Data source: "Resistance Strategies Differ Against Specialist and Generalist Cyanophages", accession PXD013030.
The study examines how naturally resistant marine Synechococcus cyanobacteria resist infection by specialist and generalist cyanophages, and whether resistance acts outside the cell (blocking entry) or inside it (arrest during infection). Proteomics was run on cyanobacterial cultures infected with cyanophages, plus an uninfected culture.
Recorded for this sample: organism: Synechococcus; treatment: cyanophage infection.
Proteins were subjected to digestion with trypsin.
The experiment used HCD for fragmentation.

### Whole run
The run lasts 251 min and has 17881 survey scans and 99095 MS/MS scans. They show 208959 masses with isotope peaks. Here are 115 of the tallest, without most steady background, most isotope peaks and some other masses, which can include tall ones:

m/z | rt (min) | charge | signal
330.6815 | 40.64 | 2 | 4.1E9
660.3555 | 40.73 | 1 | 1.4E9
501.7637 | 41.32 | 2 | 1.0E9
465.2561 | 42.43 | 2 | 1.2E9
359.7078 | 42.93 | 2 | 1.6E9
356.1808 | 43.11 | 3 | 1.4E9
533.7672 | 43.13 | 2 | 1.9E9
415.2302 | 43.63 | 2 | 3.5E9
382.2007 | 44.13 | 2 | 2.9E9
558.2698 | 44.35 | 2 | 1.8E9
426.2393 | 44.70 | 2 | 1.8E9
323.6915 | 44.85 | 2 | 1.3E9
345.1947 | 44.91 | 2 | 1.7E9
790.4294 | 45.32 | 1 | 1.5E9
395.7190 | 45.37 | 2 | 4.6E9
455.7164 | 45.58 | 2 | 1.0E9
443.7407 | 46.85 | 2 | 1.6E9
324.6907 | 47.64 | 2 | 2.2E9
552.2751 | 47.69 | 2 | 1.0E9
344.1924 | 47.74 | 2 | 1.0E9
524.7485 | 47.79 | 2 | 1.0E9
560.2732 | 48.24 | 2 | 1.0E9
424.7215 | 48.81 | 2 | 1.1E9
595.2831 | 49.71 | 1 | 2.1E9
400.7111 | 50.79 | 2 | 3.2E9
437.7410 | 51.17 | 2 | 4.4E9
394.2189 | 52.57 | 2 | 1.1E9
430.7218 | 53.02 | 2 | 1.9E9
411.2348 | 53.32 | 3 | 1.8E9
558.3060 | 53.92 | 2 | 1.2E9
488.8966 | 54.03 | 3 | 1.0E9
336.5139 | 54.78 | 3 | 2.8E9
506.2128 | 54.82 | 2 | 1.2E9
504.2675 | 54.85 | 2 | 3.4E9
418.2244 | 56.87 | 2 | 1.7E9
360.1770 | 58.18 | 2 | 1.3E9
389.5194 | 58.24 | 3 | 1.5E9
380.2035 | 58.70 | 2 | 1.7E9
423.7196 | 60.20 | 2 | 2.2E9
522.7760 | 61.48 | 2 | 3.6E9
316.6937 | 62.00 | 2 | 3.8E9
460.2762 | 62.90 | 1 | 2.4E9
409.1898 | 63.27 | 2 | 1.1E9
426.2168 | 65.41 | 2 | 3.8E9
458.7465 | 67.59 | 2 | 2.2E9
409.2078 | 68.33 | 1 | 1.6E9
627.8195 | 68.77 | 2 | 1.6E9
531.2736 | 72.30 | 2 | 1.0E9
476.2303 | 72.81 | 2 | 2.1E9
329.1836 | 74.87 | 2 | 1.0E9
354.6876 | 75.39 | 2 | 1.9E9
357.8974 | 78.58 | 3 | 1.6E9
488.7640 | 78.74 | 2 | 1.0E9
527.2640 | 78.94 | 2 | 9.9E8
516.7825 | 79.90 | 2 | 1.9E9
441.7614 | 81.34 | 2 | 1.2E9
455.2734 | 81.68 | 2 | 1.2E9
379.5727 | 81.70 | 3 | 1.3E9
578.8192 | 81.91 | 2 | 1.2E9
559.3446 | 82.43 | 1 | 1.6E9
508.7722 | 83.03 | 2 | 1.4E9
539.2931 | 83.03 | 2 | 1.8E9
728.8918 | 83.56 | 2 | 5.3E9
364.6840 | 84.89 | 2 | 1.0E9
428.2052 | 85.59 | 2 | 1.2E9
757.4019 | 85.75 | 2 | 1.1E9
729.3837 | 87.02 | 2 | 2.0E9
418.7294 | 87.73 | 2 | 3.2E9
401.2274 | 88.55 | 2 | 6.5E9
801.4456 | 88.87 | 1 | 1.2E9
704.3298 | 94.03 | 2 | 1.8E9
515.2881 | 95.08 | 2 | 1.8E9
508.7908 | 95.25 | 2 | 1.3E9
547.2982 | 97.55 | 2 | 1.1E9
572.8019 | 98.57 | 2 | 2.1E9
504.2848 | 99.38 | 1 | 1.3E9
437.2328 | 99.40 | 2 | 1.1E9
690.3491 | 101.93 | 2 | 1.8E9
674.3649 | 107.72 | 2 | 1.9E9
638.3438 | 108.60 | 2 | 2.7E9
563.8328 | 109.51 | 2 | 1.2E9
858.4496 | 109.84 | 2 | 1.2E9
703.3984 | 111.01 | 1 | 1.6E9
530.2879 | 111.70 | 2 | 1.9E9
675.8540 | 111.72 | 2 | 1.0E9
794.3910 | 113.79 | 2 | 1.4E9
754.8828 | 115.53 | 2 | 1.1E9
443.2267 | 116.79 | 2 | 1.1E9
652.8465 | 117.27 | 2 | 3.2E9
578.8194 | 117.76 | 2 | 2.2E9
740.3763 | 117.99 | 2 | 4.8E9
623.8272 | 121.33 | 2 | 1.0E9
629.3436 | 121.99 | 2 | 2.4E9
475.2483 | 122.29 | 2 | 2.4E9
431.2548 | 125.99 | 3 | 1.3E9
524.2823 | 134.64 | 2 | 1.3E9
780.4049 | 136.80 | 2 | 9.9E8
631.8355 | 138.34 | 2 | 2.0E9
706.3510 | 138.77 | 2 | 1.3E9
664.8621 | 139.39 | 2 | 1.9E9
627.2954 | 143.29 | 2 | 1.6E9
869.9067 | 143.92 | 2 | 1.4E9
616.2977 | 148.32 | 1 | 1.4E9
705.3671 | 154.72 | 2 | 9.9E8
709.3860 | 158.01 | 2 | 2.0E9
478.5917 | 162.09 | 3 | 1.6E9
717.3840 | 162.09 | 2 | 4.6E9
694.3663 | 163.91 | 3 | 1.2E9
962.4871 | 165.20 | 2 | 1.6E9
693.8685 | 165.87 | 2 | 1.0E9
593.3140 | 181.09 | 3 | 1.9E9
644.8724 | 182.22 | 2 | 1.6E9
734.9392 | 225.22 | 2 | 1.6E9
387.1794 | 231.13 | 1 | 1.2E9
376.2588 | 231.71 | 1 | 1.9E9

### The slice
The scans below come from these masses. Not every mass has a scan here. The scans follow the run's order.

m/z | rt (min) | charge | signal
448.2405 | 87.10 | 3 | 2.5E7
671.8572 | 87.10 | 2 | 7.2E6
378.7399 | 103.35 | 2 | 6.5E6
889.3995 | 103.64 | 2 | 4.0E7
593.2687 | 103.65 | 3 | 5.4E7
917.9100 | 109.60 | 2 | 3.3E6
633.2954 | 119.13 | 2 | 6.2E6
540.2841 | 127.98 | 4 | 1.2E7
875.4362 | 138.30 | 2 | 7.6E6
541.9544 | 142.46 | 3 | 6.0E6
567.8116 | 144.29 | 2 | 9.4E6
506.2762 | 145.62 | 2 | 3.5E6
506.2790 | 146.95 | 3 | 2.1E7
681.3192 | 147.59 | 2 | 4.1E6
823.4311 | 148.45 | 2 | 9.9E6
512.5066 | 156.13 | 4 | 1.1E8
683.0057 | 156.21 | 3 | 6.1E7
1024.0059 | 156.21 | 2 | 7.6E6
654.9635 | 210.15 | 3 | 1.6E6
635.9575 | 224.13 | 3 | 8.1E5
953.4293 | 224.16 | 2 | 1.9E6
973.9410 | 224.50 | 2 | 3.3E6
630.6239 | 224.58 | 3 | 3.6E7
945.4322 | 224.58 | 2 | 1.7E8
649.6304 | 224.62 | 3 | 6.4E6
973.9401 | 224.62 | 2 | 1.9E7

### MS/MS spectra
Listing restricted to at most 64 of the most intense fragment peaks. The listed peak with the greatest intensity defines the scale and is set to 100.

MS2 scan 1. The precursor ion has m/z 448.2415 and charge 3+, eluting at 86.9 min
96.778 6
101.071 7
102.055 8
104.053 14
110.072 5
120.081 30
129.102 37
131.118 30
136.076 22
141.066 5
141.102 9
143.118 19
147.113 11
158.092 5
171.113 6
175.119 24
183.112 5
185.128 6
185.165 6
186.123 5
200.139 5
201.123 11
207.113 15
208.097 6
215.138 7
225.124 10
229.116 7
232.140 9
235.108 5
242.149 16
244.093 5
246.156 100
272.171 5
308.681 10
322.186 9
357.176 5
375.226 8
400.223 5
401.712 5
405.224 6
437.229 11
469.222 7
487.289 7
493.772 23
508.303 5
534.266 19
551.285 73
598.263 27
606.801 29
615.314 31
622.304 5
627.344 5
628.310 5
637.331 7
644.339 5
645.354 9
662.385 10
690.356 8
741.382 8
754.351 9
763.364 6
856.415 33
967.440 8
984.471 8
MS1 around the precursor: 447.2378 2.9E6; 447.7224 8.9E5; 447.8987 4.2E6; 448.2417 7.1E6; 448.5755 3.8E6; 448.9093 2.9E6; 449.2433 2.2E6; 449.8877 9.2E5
Peak annotations: y1 +R at 175.119, y2 +A at 246.156, y5++ +RVD at 308.681, y7++ +AD at 401.712, y8++ +A at 437.229, y9++ +L at 493.772, y10++ +D at 551.285, y11++ +Q at 615.314, b2 +LQ at 242.149, b3 +D at 357.176, y1-NH3 at 158.092, y11-NH3++ at 606.801, b2-NH3 at 225.124, int. LA at 185.128, int. QD at 244.093, immonium Q at 101.071
Possible sequences:
1) LQDLAADRVDAR: 99%

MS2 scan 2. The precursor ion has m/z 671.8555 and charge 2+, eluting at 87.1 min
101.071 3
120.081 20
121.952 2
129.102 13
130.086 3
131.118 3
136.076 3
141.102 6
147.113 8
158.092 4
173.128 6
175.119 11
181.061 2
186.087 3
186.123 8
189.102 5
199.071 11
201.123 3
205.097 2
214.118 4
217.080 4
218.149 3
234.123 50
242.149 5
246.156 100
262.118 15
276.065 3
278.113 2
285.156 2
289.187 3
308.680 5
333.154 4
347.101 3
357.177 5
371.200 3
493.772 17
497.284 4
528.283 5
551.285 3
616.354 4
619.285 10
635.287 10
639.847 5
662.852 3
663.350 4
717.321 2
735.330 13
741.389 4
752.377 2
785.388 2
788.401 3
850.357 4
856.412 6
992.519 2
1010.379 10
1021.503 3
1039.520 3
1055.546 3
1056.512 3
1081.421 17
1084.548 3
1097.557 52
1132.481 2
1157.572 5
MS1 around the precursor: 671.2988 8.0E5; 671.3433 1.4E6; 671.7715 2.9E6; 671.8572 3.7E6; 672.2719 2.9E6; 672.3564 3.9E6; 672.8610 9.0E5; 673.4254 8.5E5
The same neutral mass as scan 1, at another charge and at about the same time. Shared peaks include that scan's b2, b3, y1, y2, y9++ and y10++.
Peak annotations: y1 +R at 175.119, y2 +A at 246.156, y5 +RVD at 616.354, y9++ at 493.772, y10++ +D at 551.285, b2 +LQ at 242.149, b3 +D at 357.177, b10 at 1097.557, y1-NH3 at 158.092, y7-NH3 at 785.388, p-H2O++ at 662.852, p-NH3++ at 663.350, immonium Q at 101.071
Possible sequences:
1) LQDLAADRVDAR: 90%

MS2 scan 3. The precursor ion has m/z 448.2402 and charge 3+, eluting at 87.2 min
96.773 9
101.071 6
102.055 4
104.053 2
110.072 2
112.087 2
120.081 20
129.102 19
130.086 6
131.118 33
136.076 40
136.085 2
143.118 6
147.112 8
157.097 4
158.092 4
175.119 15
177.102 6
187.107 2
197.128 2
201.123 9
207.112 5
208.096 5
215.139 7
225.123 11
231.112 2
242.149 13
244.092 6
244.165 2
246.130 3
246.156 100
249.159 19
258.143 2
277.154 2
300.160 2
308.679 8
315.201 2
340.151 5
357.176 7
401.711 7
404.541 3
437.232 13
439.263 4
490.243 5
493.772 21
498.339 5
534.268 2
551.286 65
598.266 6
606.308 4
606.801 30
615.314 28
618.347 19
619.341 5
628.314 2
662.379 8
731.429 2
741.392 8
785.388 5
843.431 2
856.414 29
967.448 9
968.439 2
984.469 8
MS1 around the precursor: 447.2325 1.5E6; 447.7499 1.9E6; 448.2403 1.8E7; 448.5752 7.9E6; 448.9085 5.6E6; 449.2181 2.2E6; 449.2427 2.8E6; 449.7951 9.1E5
Same neutral mass as scan 2, at another charge and at about the same time. The peaks in common include scan 2's b2, b3, y1, y2, y9++ and y10++.
Peak annotations: y1 +R at 175.119, y2 +A at 246.156, y5++ +RVD at 308.679, y7++ +AD at 401.711, y8++ +A at 437.232, y9++ +L at 493.772, y10++ +D at 551.286, y11++ +Q at 615.314, b2 +LQ at 242.149, b3 +D at 357.176, y1-NH3 at 158.092, y7-NH3 at 785.388, y11-H2O++ at 606.308, y11-NH3++ at 606.801, b2-NH3 at 225.123, b3-NH3 at 340.151, int. QD at 244.092, immonium Q at 101.071, immonium R-NH3 at 112.087
Possible sequences:
1) LQDLAADRVDAR: 99%

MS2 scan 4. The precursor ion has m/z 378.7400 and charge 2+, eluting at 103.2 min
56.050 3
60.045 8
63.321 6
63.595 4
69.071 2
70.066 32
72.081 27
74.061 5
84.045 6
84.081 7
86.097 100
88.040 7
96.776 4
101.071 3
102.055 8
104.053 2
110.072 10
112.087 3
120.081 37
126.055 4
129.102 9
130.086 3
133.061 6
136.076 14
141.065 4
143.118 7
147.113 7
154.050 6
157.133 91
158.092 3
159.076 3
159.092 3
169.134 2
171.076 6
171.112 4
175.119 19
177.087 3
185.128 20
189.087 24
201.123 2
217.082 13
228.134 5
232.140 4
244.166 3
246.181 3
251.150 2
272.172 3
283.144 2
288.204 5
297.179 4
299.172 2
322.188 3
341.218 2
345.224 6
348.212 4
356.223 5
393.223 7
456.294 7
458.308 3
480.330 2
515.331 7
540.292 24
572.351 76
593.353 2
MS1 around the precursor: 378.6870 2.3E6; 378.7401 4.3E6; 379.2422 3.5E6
Peak annotations: y1 +R at 175.119, y2 +G at 232.140, y3 +I at 345.224, y4 +L at 458.308, y5 +G at 515.331, y6 +G at 572.351, b2 +AI at 185.128, b4 +GG at 299.172, y1-NH3 at 158.092, a2 at 157.133, int. IG-CO at 143.118, int. IG at 171.112, int. IGG at 228.134, int. IGGL at 341.218, immonium L/I at 86.097, immonium R-NH3 at 112.087
Possible sequences:
1) AIGGLIGR: 98%

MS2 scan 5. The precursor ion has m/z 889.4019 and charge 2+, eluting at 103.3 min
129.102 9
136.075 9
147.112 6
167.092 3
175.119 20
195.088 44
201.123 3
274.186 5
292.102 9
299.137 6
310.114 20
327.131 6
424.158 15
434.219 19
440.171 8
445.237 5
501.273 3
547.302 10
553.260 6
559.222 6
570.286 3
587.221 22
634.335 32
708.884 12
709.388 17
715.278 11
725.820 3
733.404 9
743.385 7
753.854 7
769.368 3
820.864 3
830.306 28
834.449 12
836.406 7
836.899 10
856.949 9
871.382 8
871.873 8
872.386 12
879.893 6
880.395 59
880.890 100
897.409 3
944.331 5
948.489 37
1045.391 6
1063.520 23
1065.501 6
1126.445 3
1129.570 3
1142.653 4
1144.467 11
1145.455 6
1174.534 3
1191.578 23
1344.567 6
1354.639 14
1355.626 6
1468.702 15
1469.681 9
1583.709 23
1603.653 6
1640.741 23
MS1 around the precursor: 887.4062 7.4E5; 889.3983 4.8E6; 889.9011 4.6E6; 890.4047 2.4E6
Peak annotations: y1 +R at 175.119, y2 +V at 274.186, y3 +C[+57.0215] at 434.219, y4 +L at 547.302, y5 +S at 634.335, y6 +V at 733.404, y7 +T at 834.449, y8 +N at 948.489, y9 +D at 1063.520, y10 +Q at 1191.578, y11 +Y at 1354.639, y13 +DN at 1583.709, y14 +G at 1640.741, y14++ at 820.864, b2 +HG at 195.088, b3 +D at 310.114, b4 +N at 424.158, b5 +Y at 587.221, b6 +Q at 715.278, b7 +D at 830.306, b9 +NT at 1045.391, b10 +V at 1144.467, b12 +SL at 1344.567, b3-H2O at 292.102, b10-H2O at 1126.445, a2 at 167.092, a5 at 559.222, p-H2O++ at 880.395, p-NH3++ at 880.890, int. TV at 201.123, immonium Y at 136.075
Possible sequences:
1) HGDNYQDNTVSLC[+57.0215]VR: 99%

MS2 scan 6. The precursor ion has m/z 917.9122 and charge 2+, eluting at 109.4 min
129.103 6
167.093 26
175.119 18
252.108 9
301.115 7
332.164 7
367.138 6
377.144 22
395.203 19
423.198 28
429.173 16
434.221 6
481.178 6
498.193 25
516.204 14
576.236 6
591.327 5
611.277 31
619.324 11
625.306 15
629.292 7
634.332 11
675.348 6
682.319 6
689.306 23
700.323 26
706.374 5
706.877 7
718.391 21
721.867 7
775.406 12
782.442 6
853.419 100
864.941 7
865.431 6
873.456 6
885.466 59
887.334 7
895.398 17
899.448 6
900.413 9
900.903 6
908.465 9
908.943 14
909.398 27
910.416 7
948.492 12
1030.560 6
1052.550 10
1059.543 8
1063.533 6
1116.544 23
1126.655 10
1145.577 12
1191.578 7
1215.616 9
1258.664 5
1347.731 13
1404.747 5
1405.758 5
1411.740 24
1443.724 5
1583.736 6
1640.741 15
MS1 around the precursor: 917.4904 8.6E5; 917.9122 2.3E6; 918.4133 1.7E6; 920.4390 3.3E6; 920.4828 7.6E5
Compared with scan 5, this peptide measures about 57.02 Da heavier. Shared peaks include scan 5's y1, y3, y5, y8, y9, y10, y13 and y14. Moved by the same mass: scan 5's b2 to 252.108, b3 to 367.138, b4 to 481.178, b7 to 887.334.
Peak annotations: y1 +R at 175.119, y3 +C[+57.0215]V at 434.221, y5 +SL at 634.332, y8 +NTV at 948.492, y9 +D at 1063.533, y10 +Q at 1191.578, y13 +DNY at 1583.736, y14 +G at 1640.741, b2 +[+57.0215]-HG at 252.108, b3 +D at 367.138, b4 +N at 481.178, b7 +YQD at 887.334, a1 at 167.093, p-NH3++ at 909.398
Possible sequences:
1) [+57.0215]-HGDNYQDNTVSLC[+57.0215]VR: 55%
2) H[+57.0215]GDNYQDNTVSLC[+57.0215]VR: 30%

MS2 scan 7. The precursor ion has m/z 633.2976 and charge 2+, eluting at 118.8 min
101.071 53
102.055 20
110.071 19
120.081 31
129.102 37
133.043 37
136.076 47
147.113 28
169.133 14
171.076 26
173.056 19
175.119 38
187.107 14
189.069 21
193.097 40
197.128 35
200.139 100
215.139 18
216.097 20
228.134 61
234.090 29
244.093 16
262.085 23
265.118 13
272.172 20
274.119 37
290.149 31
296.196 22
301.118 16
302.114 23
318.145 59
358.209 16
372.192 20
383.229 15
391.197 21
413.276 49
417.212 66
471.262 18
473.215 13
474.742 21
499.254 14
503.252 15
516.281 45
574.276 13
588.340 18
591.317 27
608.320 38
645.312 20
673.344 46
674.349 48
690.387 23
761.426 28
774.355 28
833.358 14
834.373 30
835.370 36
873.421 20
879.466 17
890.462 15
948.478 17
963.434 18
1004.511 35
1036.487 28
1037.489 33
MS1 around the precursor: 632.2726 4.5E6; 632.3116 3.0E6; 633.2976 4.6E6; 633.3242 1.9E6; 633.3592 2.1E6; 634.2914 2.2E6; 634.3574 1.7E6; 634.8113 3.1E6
Peak annotations: y1 +K at 147.113, y5 at 591.317, y6 +V at 690.387, y7 +A at 761.426, y8 +E at 890.462, y9 +N at 1004.511, b2 +C[+57.0215]T at 262.085, y1-H2O at 129.102, a1 at 133.043, a2 at 234.090, immonium E at 102.055
Possible sequences:
1) C[+57.0215]TNEAVMEALK: 90%

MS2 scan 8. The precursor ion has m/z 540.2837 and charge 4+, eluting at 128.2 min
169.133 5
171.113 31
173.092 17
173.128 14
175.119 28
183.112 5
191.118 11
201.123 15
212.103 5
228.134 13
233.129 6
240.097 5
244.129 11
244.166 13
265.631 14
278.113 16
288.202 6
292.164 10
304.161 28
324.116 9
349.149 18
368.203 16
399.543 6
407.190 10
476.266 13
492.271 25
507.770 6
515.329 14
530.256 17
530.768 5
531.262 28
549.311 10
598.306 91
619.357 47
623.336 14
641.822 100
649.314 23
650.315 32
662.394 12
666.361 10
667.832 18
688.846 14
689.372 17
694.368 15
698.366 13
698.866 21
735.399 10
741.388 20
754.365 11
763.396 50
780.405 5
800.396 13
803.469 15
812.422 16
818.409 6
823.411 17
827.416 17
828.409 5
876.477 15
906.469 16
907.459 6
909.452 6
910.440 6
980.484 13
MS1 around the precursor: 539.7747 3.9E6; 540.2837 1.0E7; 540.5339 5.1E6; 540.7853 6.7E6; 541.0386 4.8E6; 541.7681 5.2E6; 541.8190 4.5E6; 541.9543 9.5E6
Peak annotations: y1 +R at 175.119, y2 +E at 304.161, y4 +PE at 530.256, y4++ at 265.631, y7 +PLS at 827.416, y8++ +R at 492.271, y10++ +PD at 598.306, y11++ +S at 641.822, y12++ +L at 698.366, y14++ +DI at 812.422, b3 +SGV at 244.129, b4 +Y at 407.190, b6 +KD at 650.315, b7 +I at 763.396, b8 +L at 876.477, b12++ at 666.361, a7 at 735.399, int. LS-CO at 173.128, int. LS-H2O at 183.112, int. LS at 201.123, int. YK at 292.164, y12++ 13C at 698.866
Possible sequences:
1) SGVYKDILSPDRPLSPEER: 99%

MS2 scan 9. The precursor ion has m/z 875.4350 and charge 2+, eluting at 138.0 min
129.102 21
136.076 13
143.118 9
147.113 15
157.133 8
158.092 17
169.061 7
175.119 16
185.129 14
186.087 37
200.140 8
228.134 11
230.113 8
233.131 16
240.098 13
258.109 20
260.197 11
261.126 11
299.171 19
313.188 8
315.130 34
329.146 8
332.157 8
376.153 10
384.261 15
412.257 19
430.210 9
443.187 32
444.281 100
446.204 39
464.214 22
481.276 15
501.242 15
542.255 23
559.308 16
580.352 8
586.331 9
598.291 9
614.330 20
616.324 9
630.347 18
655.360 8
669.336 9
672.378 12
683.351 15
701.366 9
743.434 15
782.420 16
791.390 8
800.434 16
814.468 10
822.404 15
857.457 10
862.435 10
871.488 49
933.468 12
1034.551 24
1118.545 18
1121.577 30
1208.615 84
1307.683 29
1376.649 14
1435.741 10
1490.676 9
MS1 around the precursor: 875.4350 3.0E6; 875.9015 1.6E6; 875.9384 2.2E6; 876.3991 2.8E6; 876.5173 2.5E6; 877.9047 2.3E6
Peak annotations: y1 +K at 147.113, y2 +L at 260.197, y4 +PS at 444.281, y5 +D at 559.308, y6 +A at 630.347, y7 +L at 743.434, y8 +A at 814.468, y9 +G at 871.488, y10 +Y at 1034.551, y11 +S at 1121.577, y12 +S at 1208.615, y13 +V at 1307.683, y14 +Q at 1435.741, b2 +NA at 186.087, b3 +E at 315.130, b4 +Q at 443.187, b5 +V at 542.255, b15 at 1490.676, y1-H2O at 129.102, b2-NH3 at 169.061, a2 at 158.092, int. AL-CO at 157.133, int. AL at 185.129, int. QV-CO at 200.140, int. QV at 228.134, int. EQ-CO at 230.113, int. EQ-H2O at 240.098, int. EQ at 258.109, int. GALA at 313.188, int. AEQ at 329.146, immonium Y at 136.076
Possible sequences:
1) NAEQVSSYGALADPSLK: 99%

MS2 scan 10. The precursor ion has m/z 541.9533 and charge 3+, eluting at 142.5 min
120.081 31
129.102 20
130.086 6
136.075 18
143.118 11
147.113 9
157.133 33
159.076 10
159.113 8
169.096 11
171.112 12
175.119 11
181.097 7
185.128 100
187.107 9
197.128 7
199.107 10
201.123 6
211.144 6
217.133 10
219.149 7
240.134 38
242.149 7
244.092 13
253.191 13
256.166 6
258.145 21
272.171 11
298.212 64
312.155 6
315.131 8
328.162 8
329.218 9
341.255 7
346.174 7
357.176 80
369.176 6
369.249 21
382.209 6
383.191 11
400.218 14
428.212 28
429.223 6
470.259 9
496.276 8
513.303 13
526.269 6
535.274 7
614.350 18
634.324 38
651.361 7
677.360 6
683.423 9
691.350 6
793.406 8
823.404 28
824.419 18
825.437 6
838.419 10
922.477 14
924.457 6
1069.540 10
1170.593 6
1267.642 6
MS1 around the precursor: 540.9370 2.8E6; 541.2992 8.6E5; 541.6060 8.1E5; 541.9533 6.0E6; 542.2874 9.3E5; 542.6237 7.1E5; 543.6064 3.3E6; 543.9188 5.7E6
Peak annotations: y1 +R at 175.119, y2 +P at 272.171, y5 +EHL at 651.361, y7 +GD at 823.404, y8 +V at 922.477, y9 +F at 1069.540, y9++ at 535.274, y10 +T at 1170.593, y11 +P at 1267.642, y11++ at 634.324, b2 +VS at 187.107, b3 +A at 258.145, y9-H2O++ at 526.269, b2-H2O at 169.096, b3-H2O at 240.134, a2 at 159.113, int. PTF at 346.174, immonium F at 120.081
Possible sequences:
1) VSAVPTFVGDEHLPR: 99%

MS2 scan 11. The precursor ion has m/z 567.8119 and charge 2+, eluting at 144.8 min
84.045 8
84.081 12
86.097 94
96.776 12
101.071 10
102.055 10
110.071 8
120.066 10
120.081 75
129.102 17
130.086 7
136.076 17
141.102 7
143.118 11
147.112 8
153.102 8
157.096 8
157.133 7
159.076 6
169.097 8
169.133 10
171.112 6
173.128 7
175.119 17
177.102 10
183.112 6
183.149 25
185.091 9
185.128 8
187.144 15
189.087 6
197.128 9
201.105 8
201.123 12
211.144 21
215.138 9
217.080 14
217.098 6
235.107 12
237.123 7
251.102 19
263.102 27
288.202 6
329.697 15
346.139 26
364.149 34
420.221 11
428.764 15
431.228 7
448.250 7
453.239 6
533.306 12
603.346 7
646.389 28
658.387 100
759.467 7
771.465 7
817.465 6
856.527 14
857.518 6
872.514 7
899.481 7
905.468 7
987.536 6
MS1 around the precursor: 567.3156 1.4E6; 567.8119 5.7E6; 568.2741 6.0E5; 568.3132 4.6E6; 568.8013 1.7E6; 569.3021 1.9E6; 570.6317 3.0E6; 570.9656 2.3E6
Peak annotations: y1 +R at 175.119, y4 +SSV at 448.250, y6 +PL at 658.387, y6++ at 329.697, y7 +L at 771.465, y8 +T at 872.514, y9 +D at 987.536, b2 +FD at 263.102, b3 +T at 364.149, y4-NH3 at 431.228, b3-H2O at 346.139, a2 at 235.107, int. LS-CO at 173.128, int. LS-H2O at 183.112, int. LP-CO at 183.149, int. TL-CO at 187.144, int. DT-CO at 189.087, int. TL-H2O at 197.128, int. LS at 201.123, int. LP at 211.144, int. TL at 215.138, int. DT at 217.080, immonium L/I at 86.097, immonium F at 120.081
Possible sequences:
1) FDTLPLSSVR: 99%

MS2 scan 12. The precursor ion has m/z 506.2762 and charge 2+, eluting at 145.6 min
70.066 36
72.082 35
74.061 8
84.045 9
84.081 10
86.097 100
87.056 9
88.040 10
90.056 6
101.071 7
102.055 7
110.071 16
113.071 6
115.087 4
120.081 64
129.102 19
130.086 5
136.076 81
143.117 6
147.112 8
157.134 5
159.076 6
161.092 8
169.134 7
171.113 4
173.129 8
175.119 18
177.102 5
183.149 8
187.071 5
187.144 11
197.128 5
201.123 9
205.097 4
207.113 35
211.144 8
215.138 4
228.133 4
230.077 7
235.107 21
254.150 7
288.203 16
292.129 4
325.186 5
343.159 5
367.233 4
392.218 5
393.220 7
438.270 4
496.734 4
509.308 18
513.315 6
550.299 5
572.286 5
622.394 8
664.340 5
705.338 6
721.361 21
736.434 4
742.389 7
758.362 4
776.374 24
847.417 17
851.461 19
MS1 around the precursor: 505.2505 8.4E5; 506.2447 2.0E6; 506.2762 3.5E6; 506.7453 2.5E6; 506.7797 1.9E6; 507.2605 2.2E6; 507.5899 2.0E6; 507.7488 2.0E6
Peak annotations: y1 +A at 90.056, y2 +A at 161.092, b2 +LP at 211.144, b4 +GV at 367.233, b5 +A at 438.270, b6 +A at 509.308, b7 +L at 622.394, b8 +N at 736.434, b9 +D at 851.461, a2 at 183.149, int. GVA at 228.133, int. PGV at 254.150, int. PGVA at 325.186, int. LND at 343.159, immonium P at 70.066, immonium V at 72.082, immonium L/I at 86.097, immonium N at 87.056, immonium D at 88.040
Possible sequences:
1) LPGVAALNDAA: 90%

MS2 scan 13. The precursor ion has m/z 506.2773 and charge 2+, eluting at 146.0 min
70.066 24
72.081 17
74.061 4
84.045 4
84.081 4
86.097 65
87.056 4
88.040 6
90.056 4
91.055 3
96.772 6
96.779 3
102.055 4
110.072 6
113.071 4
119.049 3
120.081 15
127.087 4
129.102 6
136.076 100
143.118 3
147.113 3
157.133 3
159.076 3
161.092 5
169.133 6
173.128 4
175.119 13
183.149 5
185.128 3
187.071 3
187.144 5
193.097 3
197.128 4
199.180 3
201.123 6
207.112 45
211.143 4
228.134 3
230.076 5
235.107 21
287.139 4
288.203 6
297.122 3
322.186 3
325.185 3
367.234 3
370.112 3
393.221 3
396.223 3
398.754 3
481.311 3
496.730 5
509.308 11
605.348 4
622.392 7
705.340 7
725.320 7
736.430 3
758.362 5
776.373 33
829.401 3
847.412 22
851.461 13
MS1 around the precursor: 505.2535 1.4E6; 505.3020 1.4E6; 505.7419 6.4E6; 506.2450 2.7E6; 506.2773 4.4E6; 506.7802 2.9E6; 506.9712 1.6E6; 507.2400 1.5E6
Same precursor as scan 12 and at about the same time. The peaks in common include that scan's b2, b4, b6, b7, b8, b9, y1 and y2.
Peak annotations: y1 +A at 90.056, y2 +A at 161.092, b2 +LP at 211.143, b4 +GV at 367.234, b6 +AA at 509.308, b7 +L at 622.392, b8 +N at 736.430, b9 +D at 851.461, a2 at 183.149, a6 at 481.311, int. GVA at 228.134, int. PGVA at 325.185, int. PGVAA at 396.223, immonium P at 70.066, immonium V at 72.081, immonium L/I at 86.097, immonium N at 87.056, immonium D at 88.040
Possible sequences:
1) LPGVAALNDAA: 85%
2) another sequence or form: 15%

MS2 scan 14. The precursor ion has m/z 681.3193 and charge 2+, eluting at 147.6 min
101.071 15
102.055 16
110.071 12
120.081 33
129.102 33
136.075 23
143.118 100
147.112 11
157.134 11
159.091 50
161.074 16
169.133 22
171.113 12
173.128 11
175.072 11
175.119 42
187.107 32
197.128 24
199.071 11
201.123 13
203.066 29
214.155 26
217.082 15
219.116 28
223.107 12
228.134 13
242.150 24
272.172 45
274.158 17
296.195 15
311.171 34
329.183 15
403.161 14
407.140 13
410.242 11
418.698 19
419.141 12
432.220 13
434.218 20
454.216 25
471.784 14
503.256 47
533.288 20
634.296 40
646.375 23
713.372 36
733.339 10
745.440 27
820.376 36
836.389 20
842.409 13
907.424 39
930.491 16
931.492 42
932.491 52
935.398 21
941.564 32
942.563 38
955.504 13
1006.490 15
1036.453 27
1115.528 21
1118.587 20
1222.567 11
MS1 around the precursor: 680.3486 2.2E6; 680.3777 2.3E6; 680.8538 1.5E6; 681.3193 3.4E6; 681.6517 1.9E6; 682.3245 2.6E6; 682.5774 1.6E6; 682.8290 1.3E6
Peak annotations: y1 +R at 175.119, y2 +P at 272.172, y6 at 713.372, y7 +E at 842.409, y8 +L at 955.504, y9 +C[+57.0215] at 1115.528, b3 +M[+15.9949]VC[+57.0215] at 407.140, a2 at 219.116, immonium E at 102.055, immonium W at 159.091
Possible sequences:
1) M[+15.9949]VC[+57.0215]LEPWTGPR: 99%

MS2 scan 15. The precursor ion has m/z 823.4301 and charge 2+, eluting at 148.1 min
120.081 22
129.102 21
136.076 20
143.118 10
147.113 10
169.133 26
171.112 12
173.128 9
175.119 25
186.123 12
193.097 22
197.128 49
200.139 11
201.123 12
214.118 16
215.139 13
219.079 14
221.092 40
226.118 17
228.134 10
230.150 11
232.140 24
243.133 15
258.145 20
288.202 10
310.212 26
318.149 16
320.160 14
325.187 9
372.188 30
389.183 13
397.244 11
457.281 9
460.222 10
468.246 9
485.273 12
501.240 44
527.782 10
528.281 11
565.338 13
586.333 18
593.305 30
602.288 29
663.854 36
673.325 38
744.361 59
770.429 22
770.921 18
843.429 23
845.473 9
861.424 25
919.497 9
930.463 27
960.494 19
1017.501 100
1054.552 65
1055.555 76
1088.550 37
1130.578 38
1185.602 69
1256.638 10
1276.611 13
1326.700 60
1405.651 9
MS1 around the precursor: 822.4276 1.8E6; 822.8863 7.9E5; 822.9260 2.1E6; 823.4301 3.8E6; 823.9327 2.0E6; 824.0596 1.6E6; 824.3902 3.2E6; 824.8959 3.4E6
Peak annotations: y1 +R at 175.119, y2 +G at 232.140, y5 +PGD at 501.240, y6 +T at 602.288, y7 +A at 673.325, y8 +A at 744.361, y9 +V at 843.429, y10 +S at 930.463, y11 +S at 1017.501, y12 +I at 1130.578, y14 +PV at 1326.700, y14++ at 663.854, b2 +GY at 221.092, b3 +V at 320.160, a2 at 193.097, int. SVA at 258.145, int. PVI at 310.212, int. PVIS at 397.244, immonium Y at 136.076
Possible sequences:
1) GYVPVISSVAATPGDGR: 99%

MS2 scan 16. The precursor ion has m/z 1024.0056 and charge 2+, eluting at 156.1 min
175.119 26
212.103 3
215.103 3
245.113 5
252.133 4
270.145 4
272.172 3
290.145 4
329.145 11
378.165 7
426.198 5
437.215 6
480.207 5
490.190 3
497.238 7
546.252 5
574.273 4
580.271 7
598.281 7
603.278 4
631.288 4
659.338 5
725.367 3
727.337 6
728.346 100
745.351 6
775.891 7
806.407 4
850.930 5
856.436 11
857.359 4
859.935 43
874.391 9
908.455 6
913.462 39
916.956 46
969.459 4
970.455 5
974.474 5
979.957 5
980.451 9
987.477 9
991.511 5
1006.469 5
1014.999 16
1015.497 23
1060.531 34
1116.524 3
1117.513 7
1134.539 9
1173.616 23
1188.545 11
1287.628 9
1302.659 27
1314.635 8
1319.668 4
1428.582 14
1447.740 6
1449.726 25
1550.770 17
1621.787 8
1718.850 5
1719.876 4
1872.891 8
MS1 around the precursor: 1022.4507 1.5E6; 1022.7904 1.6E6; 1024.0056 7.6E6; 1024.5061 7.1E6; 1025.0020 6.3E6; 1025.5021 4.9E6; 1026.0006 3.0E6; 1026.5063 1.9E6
Peak annotations: y1 +R at 175.119, y2 +D at 290.145, y3 +F at 437.215, y4 +H at 574.273, y5 +G at 631.288, y6 +P at 728.346, y7 +K at 856.436, y8 +G at 913.462, y9 +F at 1060.531, y10 +L at 1173.616, y11 +E at 1302.659, y12 +F at 1449.726, y12++ at 725.367, y13 +T at 1550.770, y13++ at 775.891, y15 +PA at 1718.850, y15++ at 859.935, y16++ +N at 916.956, y17++ +D at 974.474, b2 +VD at 215.103, b3 +N at 329.145, b4 +P at 426.198, b5 +A at 497.238, b6 +T at 598.281, b7 +F at 745.351, b8 +E at 874.391, b9 +L at 987.477, b10 +F at 1134.539, b12 +GK at 1319.668, b17 at 1872.891, y15-H2O++ at 850.930, b5-NH3 at 480.207, b6-H2O at 580.271, b7-H2O at 727.337, b8-NH3 at 857.359, b9-H2O at 969.459, b9-NH3 at 970.455, b10-NH3 at 1117.513, p-H2O++ at 1014.999, p-NH3++ at 1015.497, int. NP at 212.103, int. PAT-H2O at 252.133, int. PAT at 270.145, int. TFE at 378.165, int. PATFE at 546.252, int. PATFEL at 659.338
Possible sequences:
1) VDNPATFELFGKPGHFDR: 99%

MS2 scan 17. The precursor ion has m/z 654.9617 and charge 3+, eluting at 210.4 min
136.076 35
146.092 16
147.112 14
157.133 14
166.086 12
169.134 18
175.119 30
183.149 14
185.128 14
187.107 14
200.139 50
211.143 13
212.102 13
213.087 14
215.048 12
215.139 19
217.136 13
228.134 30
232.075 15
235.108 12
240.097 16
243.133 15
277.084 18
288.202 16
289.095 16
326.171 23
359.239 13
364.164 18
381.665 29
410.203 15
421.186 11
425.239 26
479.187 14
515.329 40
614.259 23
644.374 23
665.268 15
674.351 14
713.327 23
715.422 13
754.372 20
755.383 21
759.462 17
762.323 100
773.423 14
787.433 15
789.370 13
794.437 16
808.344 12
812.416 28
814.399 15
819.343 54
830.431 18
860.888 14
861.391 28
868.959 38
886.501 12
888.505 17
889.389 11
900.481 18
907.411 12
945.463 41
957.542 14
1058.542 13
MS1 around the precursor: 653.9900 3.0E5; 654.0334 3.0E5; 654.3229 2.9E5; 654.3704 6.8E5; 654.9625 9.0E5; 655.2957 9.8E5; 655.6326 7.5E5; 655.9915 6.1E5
Peak annotations: y1 +K at 147.112, y3 +GC[+57.0215] at 364.164, y4 +D at 479.187, y4++ at 240.097, y5 +W at 665.268, y6 +P at 762.323, y6++ at 381.665, y7 +V at 861.391, y13++ at 789.370, b2 +[+57.0215]-AC[+57.0215] at 289.095, b5 +PLD at 614.259, b6 +V at 713.327, int. PLD at 326.171, int. PLDV at 425.239
Possible sequences:
1) [+57.0215]-AC[+57.0215]PLDVLEM[+15.9949]VPWDGC[+57.0215]K: 65%
2) AC[+57.0215]PLD[+57.0215]VLEM[+15.9949]VPWDGC[+57.0215]K: 5%
3) another sequence or form: 30%

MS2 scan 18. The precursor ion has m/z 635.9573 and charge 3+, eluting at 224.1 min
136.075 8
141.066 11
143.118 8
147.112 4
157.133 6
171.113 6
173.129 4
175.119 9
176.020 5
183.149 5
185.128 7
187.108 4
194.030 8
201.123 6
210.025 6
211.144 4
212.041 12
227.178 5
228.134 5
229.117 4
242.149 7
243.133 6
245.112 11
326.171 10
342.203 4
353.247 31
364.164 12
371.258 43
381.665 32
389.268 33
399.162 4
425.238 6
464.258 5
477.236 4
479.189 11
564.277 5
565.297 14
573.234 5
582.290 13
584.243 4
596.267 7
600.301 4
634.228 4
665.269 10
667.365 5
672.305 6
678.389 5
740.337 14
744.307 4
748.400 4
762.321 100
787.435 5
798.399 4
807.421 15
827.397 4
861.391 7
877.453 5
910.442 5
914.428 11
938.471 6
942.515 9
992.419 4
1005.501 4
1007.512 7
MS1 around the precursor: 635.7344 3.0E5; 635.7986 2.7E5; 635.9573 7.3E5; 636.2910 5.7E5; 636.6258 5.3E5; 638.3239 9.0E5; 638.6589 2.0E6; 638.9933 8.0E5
Peak annotations: y1 +K at 147.112, y3 +GC[+57.0215] at 364.164, y4 +D at 479.189, y5 +W at 665.269, y6 +P at 762.321, y6++ at 381.665, y7 +V at 861.391, b5 at 573.234, b6 +V at 672.305, b8 +LE at 914.428, y6-H2O at 744.307, int. VLE at 342.203
Possible sequences:
1) AC[+57.0215]P[+15.9949]LDVLEMVPWDGC[+57.0215]K: 70%
2) another sequence or form: 30%

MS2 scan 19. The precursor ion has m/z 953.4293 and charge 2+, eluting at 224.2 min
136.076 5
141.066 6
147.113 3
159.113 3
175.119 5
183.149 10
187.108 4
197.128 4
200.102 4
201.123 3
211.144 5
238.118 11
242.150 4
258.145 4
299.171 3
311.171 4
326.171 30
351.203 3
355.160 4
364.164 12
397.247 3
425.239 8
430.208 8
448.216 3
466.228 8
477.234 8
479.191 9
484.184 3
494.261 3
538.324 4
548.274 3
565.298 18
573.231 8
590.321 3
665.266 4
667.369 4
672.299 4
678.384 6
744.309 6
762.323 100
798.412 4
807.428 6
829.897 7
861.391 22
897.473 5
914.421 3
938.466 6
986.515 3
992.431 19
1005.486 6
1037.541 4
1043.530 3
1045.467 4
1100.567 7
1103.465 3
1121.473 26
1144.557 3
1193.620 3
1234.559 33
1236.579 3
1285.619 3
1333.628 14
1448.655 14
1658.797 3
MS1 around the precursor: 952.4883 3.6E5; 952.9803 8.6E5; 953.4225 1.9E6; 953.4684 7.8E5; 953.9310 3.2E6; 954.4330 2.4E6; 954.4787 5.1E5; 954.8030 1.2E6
Peak annotations: no assignments
Possible sequences: no peptide assigned

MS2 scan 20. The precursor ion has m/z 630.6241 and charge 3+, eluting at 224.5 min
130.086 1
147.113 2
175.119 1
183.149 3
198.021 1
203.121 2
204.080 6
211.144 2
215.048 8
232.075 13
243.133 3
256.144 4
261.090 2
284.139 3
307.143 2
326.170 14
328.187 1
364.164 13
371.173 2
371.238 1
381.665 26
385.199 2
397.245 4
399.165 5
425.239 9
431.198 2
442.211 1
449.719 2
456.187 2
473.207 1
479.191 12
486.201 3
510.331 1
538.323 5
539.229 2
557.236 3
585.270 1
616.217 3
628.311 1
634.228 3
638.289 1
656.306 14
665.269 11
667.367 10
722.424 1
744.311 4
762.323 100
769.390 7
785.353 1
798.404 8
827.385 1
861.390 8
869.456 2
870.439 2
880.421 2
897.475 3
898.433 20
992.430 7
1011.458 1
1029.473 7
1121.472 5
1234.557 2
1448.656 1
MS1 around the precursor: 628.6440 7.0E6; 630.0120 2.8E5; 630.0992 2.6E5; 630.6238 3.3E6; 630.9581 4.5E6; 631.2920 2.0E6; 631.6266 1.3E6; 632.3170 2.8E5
Peak annotations: y1 +K at 147.113, y2 +C[+57.0215] at 307.143, y3 +G at 364.164, y4 +D at 479.191, y5 +W at 665.269, y6 +P at 762.323, y6++ at 381.665, y7 +V at 861.390, y7++ at 431.198, y8 +M at 992.430, y9 +E at 1121.472, y10 +L at 1234.557, y12 +DV at 1448.656, b2 +AC[+57.0215] at 232.075, b4 +PL at 442.211, b5 +D at 557.236, b6 +V at 656.306, b7 +L at 769.390, b8 +E at 898.433, b9 +M at 1029.473, y1-NH3 at 130.086, y6-H2O at 744.311, b5-H2O at 539.229, b6-H2O at 638.289, b8-H2O at 880.421, b9-H2O at 1011.458, a2 at 204.080, a6 at 628.311, a8 at 870.439, int. PL-CO at 183.149, int. PL at 211.144, int. LE at 243.133, int. PW-CO at 256.144, int. EM at 261.090, int. PW at 284.139, int. PLD at 326.170, int. LDV at 328.187, int. C[+57.0215]PL at 371.173, int. PWD at 399.165, int. PLDV at 425.239, int. PWDG at 456.187, int. C[+57.0215]PLD at 486.201, int. PLDVL at 538.323, int. PWDGC[+57.0215] at 616.217, int. PLDVLE at 667.367
Possible sequences:
1) AC[+57.0215]PLDVLEMVPWDGC[+57.0215]K: 99%

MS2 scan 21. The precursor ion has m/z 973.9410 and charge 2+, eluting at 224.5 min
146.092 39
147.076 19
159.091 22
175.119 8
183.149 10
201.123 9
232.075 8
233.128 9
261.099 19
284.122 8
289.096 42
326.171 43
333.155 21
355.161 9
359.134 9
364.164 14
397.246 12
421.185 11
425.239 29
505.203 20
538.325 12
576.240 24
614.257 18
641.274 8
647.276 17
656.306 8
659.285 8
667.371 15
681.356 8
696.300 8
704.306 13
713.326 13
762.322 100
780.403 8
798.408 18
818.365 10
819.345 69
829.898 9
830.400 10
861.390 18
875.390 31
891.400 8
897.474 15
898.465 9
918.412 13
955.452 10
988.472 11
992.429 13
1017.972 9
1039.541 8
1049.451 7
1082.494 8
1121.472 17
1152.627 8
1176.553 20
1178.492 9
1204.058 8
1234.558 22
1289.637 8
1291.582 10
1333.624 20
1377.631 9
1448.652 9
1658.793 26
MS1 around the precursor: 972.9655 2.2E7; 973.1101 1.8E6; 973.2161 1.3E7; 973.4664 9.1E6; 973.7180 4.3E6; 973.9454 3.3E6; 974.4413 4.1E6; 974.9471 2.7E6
Relative to scan 20, this peptide measures about 57.02 Da heavier. Shared peaks include scan 20's y3, y6, y7, y8, y9, y10 and y12. Shifted by that mass: that scan's b2 to 289.096, b5 to 614.257, b6 to 713.326, b8 to 955.452.
Peak annotations: y3 +GC[+57.0215]K at 364.164, y6 +PWD at 762.322, y7 +V at 861.390, y8 +M at 992.429, y9 +E at 1121.472, y10 +L at 1234.558, y11 +V at 1333.624, y12 +D at 1448.652, y14 +PL at 1658.793, y14++ at 829.898, b2 +[+57.0215]-AC[+57.0215] at 289.096, b5 +PLD at 614.257, b6 +V at 713.326, b8 +LE at 955.452, a2 at 261.099, int. PLD at 326.171, int. WDG at 359.134, int. PLDV at 425.239, int. PLDVL at 538.325, immonium W at 159.091, y14++ 13C at 830.400
Possible sequences:
1) [+57.0215]-AC[+57.0215]PLDVLEMVPWDGC[+57.0215]K: 80%
2) another sequence or form: 20%

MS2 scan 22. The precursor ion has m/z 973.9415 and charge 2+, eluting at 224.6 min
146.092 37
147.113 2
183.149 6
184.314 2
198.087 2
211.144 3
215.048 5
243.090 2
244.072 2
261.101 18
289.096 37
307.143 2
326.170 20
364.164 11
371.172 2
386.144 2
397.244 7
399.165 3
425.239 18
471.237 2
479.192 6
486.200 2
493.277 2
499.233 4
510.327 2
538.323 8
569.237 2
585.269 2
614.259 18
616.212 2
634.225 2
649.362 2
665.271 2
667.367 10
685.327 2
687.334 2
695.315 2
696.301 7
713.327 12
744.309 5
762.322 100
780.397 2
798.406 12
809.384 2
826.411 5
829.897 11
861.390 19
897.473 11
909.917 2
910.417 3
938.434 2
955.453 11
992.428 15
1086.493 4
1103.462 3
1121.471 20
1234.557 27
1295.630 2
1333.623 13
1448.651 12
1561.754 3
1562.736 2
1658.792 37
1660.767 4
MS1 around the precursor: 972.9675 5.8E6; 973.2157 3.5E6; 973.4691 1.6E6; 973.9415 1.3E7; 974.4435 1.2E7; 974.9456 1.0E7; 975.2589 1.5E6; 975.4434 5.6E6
Relative to scan 20, this peptide measures about 57.02 Da heavier. Shared peaks include scan 20's y4, y5, y6, y7, y8, y9, y10 and y12. Shifted by that mass: that scan's b2 to 289.096, b4 to 499.233, b5 to 614.259, b6 to 713.327, b7 to 826.411.
Peak annotations: y1 +K at 147.113, y2 +C[+57.0215] at 307.143, y3 +G at 364.164, y4 +D at 479.192, y5 +W at 665.271, y6 +P at 762.322, y7 +V at 861.390, y8 +M at 992.428, y9 +E at 1121.471, y10 +L at 1234.557, y11 +V at 1333.623, y12 +D at 1448.651, y14 +PL at 1658.792, y14++ at 829.897, y15++ +C[+57.0215] at 909.917, b2 +[+57.0215]-AC[+57.0215] at 289.096, b3 +P at 386.144, b4 +L at 499.233, b5 +D at 614.259, b6 +V at 713.327, b7 +L at 826.411, b8 +E at 955.453, b9 +M at 1086.493, y6-H2O at 744.309, y9-H2O at 1103.462, b6-H2O at 695.315, a2 at 261.101, a4 at 471.237, int. PL-CO at 183.149, int. PL at 211.144, int. PLD at 326.170, int. C[+57.0215]PL at 371.172, int. PWD at 399.165, int. PLDV at 425.239, int. C[+57.0215]PLD at 486.200, int. PLDVL at 538.323, int. PLDVLE at 667.367, y15++ 13C at 910.417
Possible sequences:
1) [+57.0215]-AC[+57.0215]PLDVLEMVPWDGC[+57.0215]K: 75%
2) another sequence or form: 25%

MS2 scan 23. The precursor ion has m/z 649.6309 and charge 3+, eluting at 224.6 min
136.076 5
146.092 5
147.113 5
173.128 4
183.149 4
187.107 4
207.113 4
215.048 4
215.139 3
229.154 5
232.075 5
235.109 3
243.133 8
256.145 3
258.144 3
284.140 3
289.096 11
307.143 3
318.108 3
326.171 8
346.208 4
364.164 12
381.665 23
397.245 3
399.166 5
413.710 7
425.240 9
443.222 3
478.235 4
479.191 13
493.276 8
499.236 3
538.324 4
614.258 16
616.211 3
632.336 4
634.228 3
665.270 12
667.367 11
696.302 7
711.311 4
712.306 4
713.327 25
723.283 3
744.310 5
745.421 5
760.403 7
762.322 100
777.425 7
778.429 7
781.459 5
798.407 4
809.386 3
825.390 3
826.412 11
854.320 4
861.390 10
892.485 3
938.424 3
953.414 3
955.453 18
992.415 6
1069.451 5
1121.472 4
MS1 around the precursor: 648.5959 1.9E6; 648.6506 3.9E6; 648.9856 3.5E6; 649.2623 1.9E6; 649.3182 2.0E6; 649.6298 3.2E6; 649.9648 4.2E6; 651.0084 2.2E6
Peak annotations: y1 +K at 147.113, y2 +C[+57.0215] at 307.143, y3 +G at 364.164, y4 +D at 479.191, y5 +W at 665.270, y6 +P at 762.322, y6++ at 381.665, y7 +V at 861.390, y9 +EM at 1121.472, b2 +[+57.0215]-AC[+57.0215] at 289.096, b4 +PL at 499.236, b5 +D at 614.258, b6 +V at 713.327, b7 +L at 826.412, b8 +E at 955.453, y6-H2O at 744.310, int. LE-CO at 215.139, int. LE at 243.133, int. PW-CO at 256.145, int. PW at 284.140, int. PLD at 326.171, int. PWD at 399.166, int. PLDV at 425.240, int. PLDVL at 538.324, int. PLDVLE at 667.367
Possible sequences:
1) [+57.0215]-AC[+57.0215]PLDVLEMVPWDGC[+57.0215]K: 45%
2) AC[+57.0215]PLD[+57.0215]VLEMVPWDGC[+57.0215]K: 10%
3) another sequence or form: 45%

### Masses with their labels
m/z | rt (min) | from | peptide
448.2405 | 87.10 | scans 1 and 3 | LQDLAADRVDAR
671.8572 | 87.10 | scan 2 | LQDLAADRVDAR
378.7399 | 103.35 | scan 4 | AIGGLIGR
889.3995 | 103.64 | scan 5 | HGDNYQDNTVSLC[+57.0215]VR
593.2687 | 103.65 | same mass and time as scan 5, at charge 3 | HGDNYQDNTVSLC[+57.0215]VR
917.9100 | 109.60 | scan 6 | [+57.0215]-HGDNYQDNTVSLC[+57.0215]VR (site uncertain)
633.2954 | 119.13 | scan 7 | C[+57.0215]TNEAVMEALK
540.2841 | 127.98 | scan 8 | SGVYKDILSPDRPLSPEER
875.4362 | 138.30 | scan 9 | NAEQVSSYGALADPSLK
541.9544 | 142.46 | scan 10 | VSAVPTFVGDEHLPR
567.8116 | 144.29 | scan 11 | FDTLPLSSVR
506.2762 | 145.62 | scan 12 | LPGVAALNDAA
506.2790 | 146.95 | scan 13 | LPGVAALNDAA
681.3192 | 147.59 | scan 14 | M[+15.9949]VC[+57.0215]LEPWTGPR
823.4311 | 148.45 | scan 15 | GYVPVISSVAATPGDGR
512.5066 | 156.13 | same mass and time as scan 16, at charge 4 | VDNPATFELFGKPGHFDR
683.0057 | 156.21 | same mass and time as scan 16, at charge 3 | VDNPATFELFGKPGHFDR
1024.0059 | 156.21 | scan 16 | VDNPATFELFGKPGHFDR
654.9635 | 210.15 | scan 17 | [+57.0215]-AC[+57.0215]PLDVLEM[+15.9949]VPWDGC[+57.0215]K (uncertain)
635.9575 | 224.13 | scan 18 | AC[+57.0215]P[+15.9949]LDVLEMVPWDGC[+57.0215]K (uncertain)
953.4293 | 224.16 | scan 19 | unassigned
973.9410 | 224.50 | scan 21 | [+57.0215]-AC[+57.0215]PLDVLEMVPWDGC[+57.0215]K (uncertain)
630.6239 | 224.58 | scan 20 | AC[+57.0215]PLDVLEMVPWDGC[+57.0215]K
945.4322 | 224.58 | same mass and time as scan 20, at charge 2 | AC[+57.0215]PLDVLEMVPWDGC[+57.0215]K
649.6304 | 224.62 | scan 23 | [+57.0215]-AC[+57.0215]PLDVLEMVPWDGC[+57.0215]K (only a guess)
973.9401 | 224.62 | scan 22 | [+57.0215]-AC[+57.0215]PLDVLEMVPWDGC[+57.0215]K (uncertain)